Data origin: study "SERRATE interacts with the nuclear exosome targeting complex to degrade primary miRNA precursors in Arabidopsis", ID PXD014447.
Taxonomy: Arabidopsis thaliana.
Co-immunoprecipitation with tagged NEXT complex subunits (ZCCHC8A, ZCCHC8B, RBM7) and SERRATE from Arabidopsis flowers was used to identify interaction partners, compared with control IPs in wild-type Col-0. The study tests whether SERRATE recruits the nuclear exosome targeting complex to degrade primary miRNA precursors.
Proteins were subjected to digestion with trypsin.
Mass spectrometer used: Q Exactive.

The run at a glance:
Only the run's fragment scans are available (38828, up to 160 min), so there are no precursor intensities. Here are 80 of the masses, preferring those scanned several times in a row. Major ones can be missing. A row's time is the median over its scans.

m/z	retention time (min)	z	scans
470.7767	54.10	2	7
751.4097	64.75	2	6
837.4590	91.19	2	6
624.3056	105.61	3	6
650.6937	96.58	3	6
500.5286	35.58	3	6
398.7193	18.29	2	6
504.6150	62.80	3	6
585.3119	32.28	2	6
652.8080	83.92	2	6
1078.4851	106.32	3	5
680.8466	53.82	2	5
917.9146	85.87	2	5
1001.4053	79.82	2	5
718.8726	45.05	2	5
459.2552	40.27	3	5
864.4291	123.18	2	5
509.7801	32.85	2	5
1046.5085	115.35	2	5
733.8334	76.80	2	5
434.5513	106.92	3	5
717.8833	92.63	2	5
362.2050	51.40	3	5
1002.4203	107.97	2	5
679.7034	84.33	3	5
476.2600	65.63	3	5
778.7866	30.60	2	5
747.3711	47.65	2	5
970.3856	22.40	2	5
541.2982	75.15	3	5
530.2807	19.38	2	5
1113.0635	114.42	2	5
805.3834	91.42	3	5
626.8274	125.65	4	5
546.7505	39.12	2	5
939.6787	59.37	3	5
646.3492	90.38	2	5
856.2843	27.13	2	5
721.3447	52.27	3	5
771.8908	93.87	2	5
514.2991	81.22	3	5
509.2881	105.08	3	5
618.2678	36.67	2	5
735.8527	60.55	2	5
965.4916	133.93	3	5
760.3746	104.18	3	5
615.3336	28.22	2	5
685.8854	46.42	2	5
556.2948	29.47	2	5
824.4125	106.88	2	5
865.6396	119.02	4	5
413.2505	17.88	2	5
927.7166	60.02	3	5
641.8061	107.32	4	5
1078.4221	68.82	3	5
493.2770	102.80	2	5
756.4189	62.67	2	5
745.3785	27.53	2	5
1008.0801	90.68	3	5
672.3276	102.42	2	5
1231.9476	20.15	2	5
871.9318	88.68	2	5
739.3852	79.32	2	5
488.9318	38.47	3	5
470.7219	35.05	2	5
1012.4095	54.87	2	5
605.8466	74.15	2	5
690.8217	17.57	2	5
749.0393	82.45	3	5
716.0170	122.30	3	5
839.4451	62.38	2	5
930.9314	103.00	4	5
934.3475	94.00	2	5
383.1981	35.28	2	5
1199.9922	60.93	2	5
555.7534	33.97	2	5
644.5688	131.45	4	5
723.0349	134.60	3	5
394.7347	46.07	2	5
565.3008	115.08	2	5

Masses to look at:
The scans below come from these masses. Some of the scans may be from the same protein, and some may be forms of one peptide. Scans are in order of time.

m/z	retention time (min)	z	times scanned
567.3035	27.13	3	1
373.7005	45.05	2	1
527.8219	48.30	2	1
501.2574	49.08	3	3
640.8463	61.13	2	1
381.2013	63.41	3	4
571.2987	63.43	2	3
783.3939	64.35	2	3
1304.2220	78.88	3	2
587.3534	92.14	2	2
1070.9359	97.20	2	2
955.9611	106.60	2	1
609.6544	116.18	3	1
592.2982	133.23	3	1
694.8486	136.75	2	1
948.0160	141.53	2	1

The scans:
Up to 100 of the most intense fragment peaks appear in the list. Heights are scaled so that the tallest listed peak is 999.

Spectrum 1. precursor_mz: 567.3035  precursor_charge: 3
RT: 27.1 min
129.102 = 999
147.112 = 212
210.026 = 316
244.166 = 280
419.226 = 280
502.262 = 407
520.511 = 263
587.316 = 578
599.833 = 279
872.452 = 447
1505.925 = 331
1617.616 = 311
Rank 1: SSAKQPKTPSTPAAGGSK
Estimated confidence: high
Fragment ions:
m/z 147.112: y1
m/z 419.226: y5
m/z 587.316: y7
m/z 872.452: y10
m/z 599.833: y13(2+)
m/z 502.262: b5
m/z 129.102: y1-H2O

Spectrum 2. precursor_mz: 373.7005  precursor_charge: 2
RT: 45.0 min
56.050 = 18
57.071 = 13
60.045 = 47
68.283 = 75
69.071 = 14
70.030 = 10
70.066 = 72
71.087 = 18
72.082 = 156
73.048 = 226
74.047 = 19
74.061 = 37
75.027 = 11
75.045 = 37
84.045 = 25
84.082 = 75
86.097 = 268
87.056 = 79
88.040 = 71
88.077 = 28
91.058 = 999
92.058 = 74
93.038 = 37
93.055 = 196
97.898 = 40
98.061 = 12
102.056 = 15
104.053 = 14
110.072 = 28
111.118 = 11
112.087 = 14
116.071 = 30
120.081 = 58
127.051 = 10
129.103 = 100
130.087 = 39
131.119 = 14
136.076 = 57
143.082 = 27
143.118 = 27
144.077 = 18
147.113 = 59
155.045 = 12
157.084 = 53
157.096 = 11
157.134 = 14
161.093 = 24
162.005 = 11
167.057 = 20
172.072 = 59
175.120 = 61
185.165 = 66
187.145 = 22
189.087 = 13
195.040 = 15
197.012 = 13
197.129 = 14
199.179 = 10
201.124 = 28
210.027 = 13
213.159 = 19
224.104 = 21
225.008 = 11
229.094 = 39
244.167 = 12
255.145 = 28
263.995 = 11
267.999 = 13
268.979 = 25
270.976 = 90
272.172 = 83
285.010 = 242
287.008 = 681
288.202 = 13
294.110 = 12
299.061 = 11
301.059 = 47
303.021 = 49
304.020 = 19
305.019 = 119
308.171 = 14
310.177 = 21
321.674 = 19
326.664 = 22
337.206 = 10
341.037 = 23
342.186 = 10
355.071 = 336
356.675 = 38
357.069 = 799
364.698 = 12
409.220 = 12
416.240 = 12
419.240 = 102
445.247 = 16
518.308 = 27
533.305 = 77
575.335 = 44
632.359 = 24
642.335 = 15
Rank 1: NGGVFPR
Estimated confidence: high
Fragment ions:
m/z 175.120: y1
m/z 272.172: y2
m/z 419.240: y3
m/z 518.308: y4
m/z 575.335: y5
m/z 632.359: y6
m/z 172.072: b2
m/z 229.094: b3
m/z 255.145: y2-NH3
m/z 308.171: y6-NH3(2+)
m/z 155.045: b2-NH3
m/z 87.056: a1
m/z 144.077: a2
m/z 364.698: prec-H2O(2+)
m/z 70.066: imm(P)
m/z 72.082: imm(V)
m/z 112.087: imm(R-NH3)
m/z 120.081: imm(F)

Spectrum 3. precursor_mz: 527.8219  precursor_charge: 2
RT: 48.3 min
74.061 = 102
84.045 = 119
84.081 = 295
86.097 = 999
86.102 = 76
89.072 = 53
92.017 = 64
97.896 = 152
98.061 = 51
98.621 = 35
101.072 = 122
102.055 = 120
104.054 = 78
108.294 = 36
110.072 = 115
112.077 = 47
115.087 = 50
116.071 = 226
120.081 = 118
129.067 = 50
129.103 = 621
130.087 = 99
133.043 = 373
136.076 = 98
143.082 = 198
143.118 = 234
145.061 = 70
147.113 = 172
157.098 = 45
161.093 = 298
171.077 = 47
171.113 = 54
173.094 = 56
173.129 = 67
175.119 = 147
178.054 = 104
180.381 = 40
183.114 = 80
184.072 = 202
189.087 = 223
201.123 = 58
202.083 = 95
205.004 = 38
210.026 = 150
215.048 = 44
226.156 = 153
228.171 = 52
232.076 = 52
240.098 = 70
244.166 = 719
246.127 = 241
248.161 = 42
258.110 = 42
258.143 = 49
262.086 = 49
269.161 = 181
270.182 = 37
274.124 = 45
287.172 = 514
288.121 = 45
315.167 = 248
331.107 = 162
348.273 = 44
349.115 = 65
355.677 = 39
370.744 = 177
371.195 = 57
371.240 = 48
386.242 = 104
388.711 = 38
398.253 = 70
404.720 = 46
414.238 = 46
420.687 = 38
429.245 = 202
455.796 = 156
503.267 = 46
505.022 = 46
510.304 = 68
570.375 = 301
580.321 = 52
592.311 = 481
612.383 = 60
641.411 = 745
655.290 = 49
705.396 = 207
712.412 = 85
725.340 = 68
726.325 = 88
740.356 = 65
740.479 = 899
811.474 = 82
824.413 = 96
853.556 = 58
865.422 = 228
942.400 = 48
Rank 1: GSGIVAARVPK
Estimated confidence: very high
Fragment ions:
m/z 147.113: y1
m/z 244.166: y2
m/z 570.375: y5
m/z 641.411: y6
m/z 740.479: y7
m/z 370.744: y7(2+)
m/z 853.556: y8
m/z 455.796: y9(2+)
m/z 145.061: b2
m/z 202.083: b3
m/z 315.167: b4
m/z 414.238: b5
m/z 712.412: b8
m/z 811.474: b9
m/z 129.103: y1-H2O
m/z 130.087: y1-NH3
m/z 226.156: y2-H2O
m/z 184.072: b3-H2O
m/z 287.172: a4
m/z 386.242: a5
m/z 258.143: int SGI
m/z 270.182: int GIV
m/z 398.253: int VAAR
m/z 84.081: imm(K-NH3)
m/z 86.097: imm(L/I)

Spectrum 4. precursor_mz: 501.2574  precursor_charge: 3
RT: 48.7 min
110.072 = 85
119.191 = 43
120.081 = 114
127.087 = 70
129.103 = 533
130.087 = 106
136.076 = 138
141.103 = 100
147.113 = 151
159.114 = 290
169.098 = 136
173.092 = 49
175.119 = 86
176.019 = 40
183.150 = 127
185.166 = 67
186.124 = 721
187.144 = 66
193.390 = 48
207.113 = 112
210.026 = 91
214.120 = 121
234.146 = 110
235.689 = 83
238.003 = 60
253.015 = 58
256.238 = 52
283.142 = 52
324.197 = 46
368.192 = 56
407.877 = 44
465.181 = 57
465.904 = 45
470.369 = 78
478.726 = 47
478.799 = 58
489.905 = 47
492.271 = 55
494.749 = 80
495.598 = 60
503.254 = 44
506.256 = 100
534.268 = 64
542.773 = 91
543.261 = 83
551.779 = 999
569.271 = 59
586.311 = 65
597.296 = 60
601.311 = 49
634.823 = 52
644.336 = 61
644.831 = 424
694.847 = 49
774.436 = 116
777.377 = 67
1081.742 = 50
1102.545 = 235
Rank 1: NVSVPIDRDTGNSK
Estimated confidence: very high
Fragment ions:
m/z 147.113: y1
m/z 234.146: y2
m/z 506.256: y5
m/z 777.377: y7
m/z 503.254: y9(2+)
m/z 1102.545: y10
m/z 551.779: y10(2+)
m/z 601.311: y11(2+)
m/z 644.831: y12(2+)
m/z 214.120: b2
m/z 634.823: b12(2+)
m/z 129.103: y1-H2O
m/z 130.087: y1-NH3
m/z 542.773: y10-H2O(2+)
m/z 543.261: y10-NH3(2+)
m/z 283.142: b3-H2O
m/z 186.124: a2

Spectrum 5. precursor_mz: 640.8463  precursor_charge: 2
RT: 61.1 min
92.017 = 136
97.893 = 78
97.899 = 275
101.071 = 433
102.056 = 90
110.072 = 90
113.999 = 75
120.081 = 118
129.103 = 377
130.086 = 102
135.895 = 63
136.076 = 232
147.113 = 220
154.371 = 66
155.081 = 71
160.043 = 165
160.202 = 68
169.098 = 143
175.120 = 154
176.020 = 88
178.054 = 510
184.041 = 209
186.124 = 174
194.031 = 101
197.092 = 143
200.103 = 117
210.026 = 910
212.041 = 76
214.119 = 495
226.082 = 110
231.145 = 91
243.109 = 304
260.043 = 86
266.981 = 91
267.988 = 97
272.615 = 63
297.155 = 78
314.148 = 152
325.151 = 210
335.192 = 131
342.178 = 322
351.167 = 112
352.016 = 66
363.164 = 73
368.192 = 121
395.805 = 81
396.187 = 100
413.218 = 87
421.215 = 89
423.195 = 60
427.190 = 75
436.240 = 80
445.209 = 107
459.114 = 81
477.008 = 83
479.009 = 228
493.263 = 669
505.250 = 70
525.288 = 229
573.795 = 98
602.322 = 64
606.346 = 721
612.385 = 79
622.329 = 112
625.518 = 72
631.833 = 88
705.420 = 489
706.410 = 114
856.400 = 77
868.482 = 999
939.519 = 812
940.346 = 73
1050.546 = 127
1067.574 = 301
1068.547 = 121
Rank 1: VNQAYVIGTSTK
Estimated confidence: very high
Fragment ions:
m/z 147.113: y1
m/z 335.192: y3
m/z 436.240: y4
m/z 493.263: y5
m/z 606.346: y6
m/z 705.420: y7
m/z 868.482: y8
m/z 939.519: y9
m/z 1067.574: y10
m/z 214.119: b2
m/z 342.178: b3
m/z 413.218: b4
m/z 129.103: y1-H2O
m/z 130.086: y1-NH3
m/z 1050.546: y10-NH3
m/z 525.288: y10-H2O(2+)
m/z 197.092: b2-NH3
m/z 325.151: b3-NH3
m/z 396.187: b4-NH3
m/z 186.124: a2
m/z 200.103: int QA
m/z 243.109: int NQ
m/z 314.148: int NQA
m/z 101.071: imm(Q)
m/z 136.076: imm(Y)

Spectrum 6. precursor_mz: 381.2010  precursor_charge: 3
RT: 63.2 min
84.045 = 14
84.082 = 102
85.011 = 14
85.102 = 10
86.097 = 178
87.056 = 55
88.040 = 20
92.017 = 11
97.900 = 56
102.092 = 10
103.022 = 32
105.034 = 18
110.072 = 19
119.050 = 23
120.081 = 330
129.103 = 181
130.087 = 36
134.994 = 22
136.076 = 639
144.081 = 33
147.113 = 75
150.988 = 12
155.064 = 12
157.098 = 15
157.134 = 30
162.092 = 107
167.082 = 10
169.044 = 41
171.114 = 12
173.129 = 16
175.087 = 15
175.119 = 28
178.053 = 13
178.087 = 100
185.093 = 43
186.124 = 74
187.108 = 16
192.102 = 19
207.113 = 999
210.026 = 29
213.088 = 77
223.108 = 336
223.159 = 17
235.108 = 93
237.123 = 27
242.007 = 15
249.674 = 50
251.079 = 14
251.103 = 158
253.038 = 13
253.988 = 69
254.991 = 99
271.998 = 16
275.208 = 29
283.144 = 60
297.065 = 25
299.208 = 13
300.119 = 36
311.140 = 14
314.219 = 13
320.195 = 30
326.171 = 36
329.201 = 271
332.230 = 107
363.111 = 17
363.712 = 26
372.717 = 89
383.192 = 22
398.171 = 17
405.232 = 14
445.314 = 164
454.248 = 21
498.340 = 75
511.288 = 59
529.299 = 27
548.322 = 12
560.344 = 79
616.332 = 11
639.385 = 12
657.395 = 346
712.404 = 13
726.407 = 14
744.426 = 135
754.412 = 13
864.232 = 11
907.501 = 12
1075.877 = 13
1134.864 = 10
Rank 1: SFYSPDIGKK
Estimated confidence: very high
Fragment ions:
m/z 147.113: y1
m/z 275.208: y2
m/z 332.230: y3
m/z 445.314: y4
m/z 223.159: y4(2+)
m/z 560.344: y5
m/z 657.395: y6
m/z 329.201: y6(2+)
m/z 744.426: y7
m/z 372.717: y7(2+)
m/z 454.248: y8(2+)
m/z 235.108: b2
m/z 398.171: b3
m/z 129.103: y1-H2O
m/z 130.087: y1-NH3
m/z 314.219: y3-H2O
m/z 639.385: y6-H2O
m/z 320.195: y6-H2O(2+)
m/z 363.712: y7-H2O(2+)
m/z 207.113: a2
m/z 157.098: int SP-CO
m/z 167.082: int SP-H2O
m/z 171.114: int IG
m/z 185.093: int SP
m/z 186.124: int GK
m/z 213.088: int PD
m/z 223.108: int YS-CO
m/z 251.103: int YS
m/z 283.144: int FY-CO
m/z 299.208: int IGK
m/z 300.119: int SPD
m/z 311.140: int FY
m/z 326.171: int PDI
m/z 383.192: int PDIG
m/z 511.288: int PDIGK
m/z 84.082: imm(K-NH3)
m/z 86.097: imm(L/I)
m/z 88.040: imm(D)
m/z 120.081: imm(F)
m/z 136.076: imm(Y)

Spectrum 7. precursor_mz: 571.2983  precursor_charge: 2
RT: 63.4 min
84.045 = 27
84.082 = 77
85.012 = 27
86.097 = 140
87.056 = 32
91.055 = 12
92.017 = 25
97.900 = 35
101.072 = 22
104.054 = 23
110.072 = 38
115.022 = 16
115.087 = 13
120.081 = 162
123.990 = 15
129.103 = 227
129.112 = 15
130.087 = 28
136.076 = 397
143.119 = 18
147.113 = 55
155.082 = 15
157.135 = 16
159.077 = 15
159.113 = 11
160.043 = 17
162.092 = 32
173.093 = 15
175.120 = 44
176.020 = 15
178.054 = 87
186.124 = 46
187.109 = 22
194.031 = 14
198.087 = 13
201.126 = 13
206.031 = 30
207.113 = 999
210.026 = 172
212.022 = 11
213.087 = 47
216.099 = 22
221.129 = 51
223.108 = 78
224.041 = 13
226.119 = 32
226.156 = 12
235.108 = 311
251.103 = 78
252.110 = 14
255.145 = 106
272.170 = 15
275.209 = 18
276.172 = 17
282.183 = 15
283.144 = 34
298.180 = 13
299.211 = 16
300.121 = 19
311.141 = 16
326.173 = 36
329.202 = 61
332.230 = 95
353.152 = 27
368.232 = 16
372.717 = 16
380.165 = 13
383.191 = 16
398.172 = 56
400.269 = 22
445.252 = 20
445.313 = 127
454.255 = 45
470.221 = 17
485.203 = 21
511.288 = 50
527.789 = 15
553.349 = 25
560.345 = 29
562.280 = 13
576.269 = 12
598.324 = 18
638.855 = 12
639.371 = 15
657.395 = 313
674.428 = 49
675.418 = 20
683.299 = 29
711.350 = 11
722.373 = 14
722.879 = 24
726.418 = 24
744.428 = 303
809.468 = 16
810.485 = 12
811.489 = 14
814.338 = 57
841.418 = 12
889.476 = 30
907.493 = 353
The same neutral mass as scan 6, in a different charge state and at about the same time. Recurring here: scan 6's y3, y4, y5, y6, y6(2+), y7, y7(2+) and y8(2+).
Rank 1: SFYSPDIGKK
Estimated confidence: very high
Fragment ions:
m/z 147.113: y1
m/z 275.209: y2
m/z 332.230: y3
m/z 445.313: y4
m/z 560.345: y5
m/z 657.395: y6
m/z 329.202: y6(2+)
m/z 744.428: y7
m/z 372.717: y7(2+)
m/z 907.493: y8
m/z 454.255: y8(2+)
m/z 527.789: y9(2+)
m/z 235.108: b2
m/z 398.172: b3
m/z 485.203: b4
m/z 129.103: y1-H2O
m/z 130.087: y1-NH3
m/z 726.418: y7-H2O
m/z 889.476: y8-H2O
m/z 380.165: b3-H2O
m/z 207.113: a2
m/z 186.124: int GK
m/z 213.087: int PD
m/z 223.108: int YS-CO
m/z 251.103: int YS
m/z 283.144: int FY-CO
m/z 299.211: int IGK
m/z 300.121: int SPD
m/z 311.141: int FY
m/z 326.173: int PDI
m/z 383.191: int PDIG
m/z 511.288: int PDIGK
m/z 84.082: imm(K-NH3)
m/z 86.097: imm(L/I)
m/z 120.081: imm(F)
m/z 136.076: imm(Y)

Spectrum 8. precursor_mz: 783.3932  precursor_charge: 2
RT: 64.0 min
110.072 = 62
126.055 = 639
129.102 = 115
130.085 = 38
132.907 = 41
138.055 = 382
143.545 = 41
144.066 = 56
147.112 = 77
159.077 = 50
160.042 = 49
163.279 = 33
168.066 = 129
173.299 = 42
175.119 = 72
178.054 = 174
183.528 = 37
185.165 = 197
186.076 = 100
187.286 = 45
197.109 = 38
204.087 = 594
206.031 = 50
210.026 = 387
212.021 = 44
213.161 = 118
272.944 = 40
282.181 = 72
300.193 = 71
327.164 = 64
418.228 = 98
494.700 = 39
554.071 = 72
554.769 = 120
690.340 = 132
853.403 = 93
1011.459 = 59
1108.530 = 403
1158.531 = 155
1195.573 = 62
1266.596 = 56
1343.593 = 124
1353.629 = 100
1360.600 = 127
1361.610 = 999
Rank 1: VLSASPSAYSANPSSK
Estimated confidence: very high
Fragment ions:
m/z 147.112: y1
m/z 418.228: y4
m/z 690.340: y7
m/z 853.403: y8
m/z 1011.459: y10
m/z 1108.530: y11
m/z 554.769: y11(2+)
m/z 1195.573: y12
m/z 1266.596: y13
m/z 1353.629: y14
m/z 213.161: b2
m/z 300.193: b3
m/z 129.102: y1-H2O
m/z 130.085: y1-NH3
m/z 282.181: b3-H2O
m/z 185.165: a2

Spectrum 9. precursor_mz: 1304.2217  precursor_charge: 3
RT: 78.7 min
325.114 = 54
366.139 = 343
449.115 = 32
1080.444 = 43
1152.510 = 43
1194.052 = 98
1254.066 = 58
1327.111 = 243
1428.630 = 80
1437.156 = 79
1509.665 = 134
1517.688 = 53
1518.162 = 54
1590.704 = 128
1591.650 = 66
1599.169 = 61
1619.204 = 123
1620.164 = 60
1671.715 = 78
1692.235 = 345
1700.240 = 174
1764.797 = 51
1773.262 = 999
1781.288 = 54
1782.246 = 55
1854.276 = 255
Rank 1: no reliable match

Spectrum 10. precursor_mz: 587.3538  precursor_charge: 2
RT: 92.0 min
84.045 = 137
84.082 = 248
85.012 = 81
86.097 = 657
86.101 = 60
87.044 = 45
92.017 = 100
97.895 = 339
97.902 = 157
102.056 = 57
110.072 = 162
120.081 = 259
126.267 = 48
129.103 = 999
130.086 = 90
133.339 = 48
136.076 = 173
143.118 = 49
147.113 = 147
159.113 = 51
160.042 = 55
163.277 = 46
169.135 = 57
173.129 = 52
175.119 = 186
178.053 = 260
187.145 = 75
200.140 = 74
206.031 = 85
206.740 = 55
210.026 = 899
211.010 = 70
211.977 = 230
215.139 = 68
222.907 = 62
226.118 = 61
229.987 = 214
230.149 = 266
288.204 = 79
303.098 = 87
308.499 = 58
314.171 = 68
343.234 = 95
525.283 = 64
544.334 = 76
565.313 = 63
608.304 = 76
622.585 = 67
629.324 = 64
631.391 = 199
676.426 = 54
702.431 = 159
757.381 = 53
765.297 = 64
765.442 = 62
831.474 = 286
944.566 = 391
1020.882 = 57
Rank 1: TKIEAPVLFR
Estimated confidence: very high
Fragment ions:
m/z 175.119: y1
m/z 631.391: y5
m/z 702.431: y6
m/z 831.474: y7
m/z 944.566: y8
m/z 230.149: b2
m/z 343.234: b3
m/z 314.171: int IEA
m/z 84.045: imm(E-H2O)
m/z 84.082: imm(K-NH3)
m/z 86.097: imm(L/I)
m/z 102.056: imm(E)
m/z 120.081: imm(F)

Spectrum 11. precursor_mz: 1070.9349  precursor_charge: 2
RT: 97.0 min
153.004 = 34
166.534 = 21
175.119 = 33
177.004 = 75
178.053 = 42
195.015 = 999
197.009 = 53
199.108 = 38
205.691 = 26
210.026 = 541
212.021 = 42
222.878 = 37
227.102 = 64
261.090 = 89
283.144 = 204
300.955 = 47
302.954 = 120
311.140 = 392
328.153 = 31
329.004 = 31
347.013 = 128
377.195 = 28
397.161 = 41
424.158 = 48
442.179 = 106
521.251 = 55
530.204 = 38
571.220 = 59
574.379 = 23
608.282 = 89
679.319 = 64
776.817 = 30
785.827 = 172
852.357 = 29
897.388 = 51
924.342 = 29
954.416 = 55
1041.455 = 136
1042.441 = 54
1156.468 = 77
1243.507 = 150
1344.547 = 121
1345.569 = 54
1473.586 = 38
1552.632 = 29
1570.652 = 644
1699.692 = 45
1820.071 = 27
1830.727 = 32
Rank 1: FYMEPETSDSGSMASGSMAR
Estimated confidence: very high
Fragment ions:
m/z 175.119: y1
m/z 377.195: y3
m/z 521.251: y5
m/z 608.282: y6
m/z 679.319: y7
m/z 897.388: y9
m/z 954.416: y10
m/z 1041.455: y11
m/z 1156.468: y12
m/z 1243.507: y13
m/z 1344.547: y14
m/z 1473.586: y15
m/z 1570.652: y16
m/z 785.827: y16(2+)
m/z 1699.692: y17
m/z 1830.727: y18
m/z 311.140: b2
m/z 442.179: b3
m/z 571.220: b4
m/z 1552.632: y16-H2O
m/z 776.817: y16-H2O(2+)
m/z 283.144: a2
m/z 199.108: int EP-CO
m/z 227.102: int EP
m/z 261.090: int ME
m/z 328.153: int PET

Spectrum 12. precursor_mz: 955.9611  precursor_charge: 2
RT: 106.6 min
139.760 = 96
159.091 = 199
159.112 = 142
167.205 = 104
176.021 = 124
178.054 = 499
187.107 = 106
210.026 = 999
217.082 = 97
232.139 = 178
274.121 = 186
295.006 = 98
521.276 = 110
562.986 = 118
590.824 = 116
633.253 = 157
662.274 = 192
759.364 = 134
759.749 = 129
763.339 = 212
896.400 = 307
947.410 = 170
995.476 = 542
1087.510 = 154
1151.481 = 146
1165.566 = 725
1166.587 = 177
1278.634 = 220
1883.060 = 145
Rank 1: IC(+57.02)ETELGIVSQC(+57.02)C(+57.02)LTK
Estimated confidence: high
Fragment ions:
m/z 521.276: y4
m/z 896.400: y7
m/z 995.476: y8
m/z 1165.566: y10
m/z 1278.634: y11
m/z 274.121: b2
m/z 633.253: b5

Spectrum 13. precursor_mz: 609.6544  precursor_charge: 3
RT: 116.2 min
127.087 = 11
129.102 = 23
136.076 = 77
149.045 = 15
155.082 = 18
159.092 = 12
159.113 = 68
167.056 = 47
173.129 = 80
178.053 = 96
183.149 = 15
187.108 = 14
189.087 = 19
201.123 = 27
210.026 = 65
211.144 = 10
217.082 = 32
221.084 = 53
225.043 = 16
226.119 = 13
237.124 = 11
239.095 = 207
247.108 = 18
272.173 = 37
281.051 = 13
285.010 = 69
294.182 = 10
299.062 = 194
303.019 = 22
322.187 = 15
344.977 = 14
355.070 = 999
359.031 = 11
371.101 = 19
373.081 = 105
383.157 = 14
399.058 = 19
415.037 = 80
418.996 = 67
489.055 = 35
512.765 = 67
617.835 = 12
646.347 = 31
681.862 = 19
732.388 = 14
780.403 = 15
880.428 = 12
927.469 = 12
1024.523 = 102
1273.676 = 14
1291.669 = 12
Rank 1: SLYTAGPLPFNSKEFR
Estimated confidence: very high
Fragment ions:
m/z 322.187: y2
m/z 226.119: y3(2+)
m/z 780.403: y6
m/z 927.469: y7
m/z 1024.523: y8
m/z 512.765: y8(2+)
m/z 617.835: y10(2+)
m/z 1291.669: y11
m/z 646.347: y11(2+)
m/z 681.862: y12(2+)
m/z 732.388: y13(2+)
m/z 201.123: b2
m/z 1273.676: y11-H2O
m/z 173.129: a2
m/z 136.076: imm(Y)

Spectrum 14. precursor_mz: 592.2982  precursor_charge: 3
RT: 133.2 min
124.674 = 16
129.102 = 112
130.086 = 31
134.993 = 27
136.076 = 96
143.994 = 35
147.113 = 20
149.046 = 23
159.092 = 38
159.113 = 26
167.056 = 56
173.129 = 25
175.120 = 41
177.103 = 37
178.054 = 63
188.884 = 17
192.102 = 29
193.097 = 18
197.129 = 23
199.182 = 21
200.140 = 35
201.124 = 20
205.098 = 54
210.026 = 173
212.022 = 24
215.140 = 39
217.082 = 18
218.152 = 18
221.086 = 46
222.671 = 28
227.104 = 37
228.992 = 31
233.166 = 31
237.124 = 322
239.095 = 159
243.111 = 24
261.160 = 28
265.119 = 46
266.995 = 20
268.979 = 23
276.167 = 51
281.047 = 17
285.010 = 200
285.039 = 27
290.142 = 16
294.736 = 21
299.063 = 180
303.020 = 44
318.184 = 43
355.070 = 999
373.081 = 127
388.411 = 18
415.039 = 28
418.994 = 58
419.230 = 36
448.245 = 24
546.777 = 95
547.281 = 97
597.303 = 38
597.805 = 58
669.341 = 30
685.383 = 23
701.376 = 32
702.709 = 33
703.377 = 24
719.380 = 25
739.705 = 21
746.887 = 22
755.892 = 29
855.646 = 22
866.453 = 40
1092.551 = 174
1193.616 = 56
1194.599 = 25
Rank 1: TYGFLTPEFWKETR
Estimated confidence: very high
Fragment ions:
m/z 175.120: y1
m/z 276.167: y2
m/z 719.380: y5
m/z 866.453: y6
m/z 1092.551: y8
m/z 546.777: y8(2+)
m/z 597.303: y9(2+)
m/z 755.892: y12(2+)
m/z 265.119: b2
m/z 701.376: y5-H2O
m/z 746.887: y12-H2O(2+)
m/z 237.124: a2
m/z 318.184: int GFL
m/z 419.230: int GFLT
m/z 136.076: imm(Y)
m/z 159.092: imm(W)
m/z 547.281: y8(2+) isotope

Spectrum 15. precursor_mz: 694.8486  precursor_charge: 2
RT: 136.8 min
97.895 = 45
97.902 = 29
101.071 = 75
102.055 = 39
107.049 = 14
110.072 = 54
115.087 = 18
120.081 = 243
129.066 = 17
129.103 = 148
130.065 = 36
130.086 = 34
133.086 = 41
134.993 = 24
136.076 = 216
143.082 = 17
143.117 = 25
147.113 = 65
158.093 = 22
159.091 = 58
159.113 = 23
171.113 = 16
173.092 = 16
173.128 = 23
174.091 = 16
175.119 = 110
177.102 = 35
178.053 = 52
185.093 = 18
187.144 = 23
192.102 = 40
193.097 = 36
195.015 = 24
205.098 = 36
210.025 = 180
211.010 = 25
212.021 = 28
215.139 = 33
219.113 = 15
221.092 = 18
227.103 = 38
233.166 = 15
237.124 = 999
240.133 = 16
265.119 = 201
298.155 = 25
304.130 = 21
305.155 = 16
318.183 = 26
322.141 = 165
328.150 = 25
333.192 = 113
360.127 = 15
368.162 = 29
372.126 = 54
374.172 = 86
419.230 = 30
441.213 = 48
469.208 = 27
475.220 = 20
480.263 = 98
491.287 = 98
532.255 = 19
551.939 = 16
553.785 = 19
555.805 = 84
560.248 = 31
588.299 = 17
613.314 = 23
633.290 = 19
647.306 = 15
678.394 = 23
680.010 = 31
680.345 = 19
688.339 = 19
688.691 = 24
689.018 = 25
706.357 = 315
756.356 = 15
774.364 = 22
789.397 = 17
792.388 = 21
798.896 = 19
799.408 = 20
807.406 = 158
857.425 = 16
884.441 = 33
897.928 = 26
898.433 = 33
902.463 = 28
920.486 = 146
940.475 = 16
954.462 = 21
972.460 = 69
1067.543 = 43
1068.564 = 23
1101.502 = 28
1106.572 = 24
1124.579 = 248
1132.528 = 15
Relative to scan 14, this peptide measures about 386.19 Da lighter. Recurring here: scan 14's b2. Shifted by that mass: scan 14's y5 to 333.192 (y2 here), y6 to 480.263 (y3 here), y8 to 706.357 (y5 here).
Rank 1: TYGFLTPEFWK
Estimated confidence: very high
Fragment ions:
m/z 147.113: y1
m/z 333.192: y2
m/z 480.263: y3
m/z 706.357: y5
m/z 807.406: y6
m/z 920.486: y7
m/z 1124.579: y9
m/z 265.119: b2
m/z 322.141: b3
m/z 469.208: b4
m/z 129.103: y1-H2O
m/z 130.086: y1-NH3
m/z 688.339: y5-H2O
m/z 789.397: y6-H2O
m/z 1106.572: y9-H2O
m/z 553.785: y9-H2O(2+)
m/z 304.130: b3-H2O
m/z 237.124: a2
m/z 441.213: a4
m/z 177.102: int GF-CO
m/z 187.144: int LT-CO
m/z 193.097: int YG-CO
m/z 205.098: int GF
m/z 215.139: int LT
m/z 221.092: int YG
m/z 227.103: int PE
m/z 318.183: int GFL
m/z 328.150: int TPE
m/z 368.162: int YGF
m/z 374.172: int PEF
m/z 419.230: int GFLT
m/z 475.220: int TPEF
m/z 560.248: int PEFW
m/z 102.055: imm(E)
m/z 120.081: imm(F)
m/z 136.076: imm(Y)
m/z 159.091: imm(W)

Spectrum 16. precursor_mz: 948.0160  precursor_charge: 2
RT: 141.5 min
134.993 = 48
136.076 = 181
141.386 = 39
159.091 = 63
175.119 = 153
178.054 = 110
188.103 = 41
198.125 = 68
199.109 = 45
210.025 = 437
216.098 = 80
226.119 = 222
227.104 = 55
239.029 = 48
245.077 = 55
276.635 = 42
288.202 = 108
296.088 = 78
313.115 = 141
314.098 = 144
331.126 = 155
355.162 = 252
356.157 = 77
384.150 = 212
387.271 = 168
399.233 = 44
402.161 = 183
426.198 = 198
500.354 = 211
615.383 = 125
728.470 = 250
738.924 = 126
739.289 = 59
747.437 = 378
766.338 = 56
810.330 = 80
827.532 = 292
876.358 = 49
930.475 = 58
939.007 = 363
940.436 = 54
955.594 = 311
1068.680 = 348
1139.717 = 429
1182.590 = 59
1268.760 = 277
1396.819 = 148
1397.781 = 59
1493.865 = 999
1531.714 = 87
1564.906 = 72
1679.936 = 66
Rank 1: QSDAPQEALQVLDIVLR
Estimated confidence: very high
Fragment ions:
m/z 175.119: y1
m/z 288.202: y2
m/z 387.271: y3
m/z 500.354: y4
m/z 615.383: y5
m/z 728.470: y6
m/z 827.532: y7
m/z 955.594: y8
m/z 1068.680: y9
m/z 1139.717: y10
m/z 1268.760: y11
m/z 1396.819: y12
m/z 1493.865: y13
m/z 747.437: y13(2+)
m/z 1564.906: y14
m/z 1679.936: y15
m/z 216.098: b2
m/z 331.126: b3
m/z 402.161: b4
m/z 940.436: b9
m/z 738.924: y13-NH3(2+)
m/z 313.115: b3-H2O
m/z 314.098: b3-NH3
m/z 384.150: b4-H2O
m/z 739.289: b7-NH3
m/z 810.330: b8-NH3
m/z 188.103: a2
m/z 939.007: prec-H2O(2+)
m/z 198.125: int PQ-CO
m/z 226.119: int PQ
m/z 355.162: int PQE
m/z 426.198: int APQE

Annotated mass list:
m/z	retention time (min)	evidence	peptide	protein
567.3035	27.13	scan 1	SSAKQPKTPSTPAAGGSK	NUCL1
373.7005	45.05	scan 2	NGGVFPR	RPL6B (or a close relative)
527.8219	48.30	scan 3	GSGIVAARVPK	RPS2C (or a close relative)
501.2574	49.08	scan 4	NVSVPIDRDTGNSK	NUCL1
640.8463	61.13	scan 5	VNQAYVIGTSTK	RPL6B (or a close relative)
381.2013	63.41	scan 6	SFYSPDIGKK	AGO1
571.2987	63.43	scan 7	SFYSPDIGKK	AGO1
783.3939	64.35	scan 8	VLSASPSAYSANPSSK	OST48
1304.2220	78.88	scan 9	unknown	-
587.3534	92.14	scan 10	TKIEAPVLFR	OST48
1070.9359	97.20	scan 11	FYMEPETSDSGSMASGSMAR	AGO1
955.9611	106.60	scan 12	IC(+57.02)ETELGIVSQC(+57.02)C(+57.02)LTK	AGO1
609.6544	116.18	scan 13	SLYTAGPLPFNSKEFR	AGO1
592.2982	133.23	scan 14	TYGFLTPEFWKETR	RPS2C (or a close relative)
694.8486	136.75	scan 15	TYGFLTPEFWK	RPS2C (or a close relative)
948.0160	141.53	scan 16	QSDAPQEALQVLDIVLR	AGO1

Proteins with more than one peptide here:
- Scans 1 and 4: 2 peptides of Nucleolin 1 (NUCL1, Q9FVQ1). These scans cover residues 280-297 and 433-446 of its 557 residues.
- Scans 2 and 5: 2 peptides of Large ribosomal subunit protein eL6y (RPL6B, Q9C9C6). These scans cover residues 41-47 and 134-145 of its 233 residues. Each could also come from a close relative.
- Scans 3, 14 and 15: 3 peptides of Small ribosomal subunit protein uS5x (RPS2C, P49688). These scans cover residues 195-205 and 241-254 of its 285 residues. Each could also come from a close relative.
- Scans 6, 7, 11, 12, 13 and 16: 5 peptides of Protein argonaute 1 (AGO1, O04379). These scans cover residues 253-268, 310-326, 339-348, 695-710 and 994-1013 of its 1048 residues.
- Scans 8 and 10: 2 peptides of Dolichyl-diphosphooligosaccharide--protein glycosyltransferase 48 kDa subunit (OST48, Q944K2). These scans cover residues 176-185 and 201-216 of its 437 residues.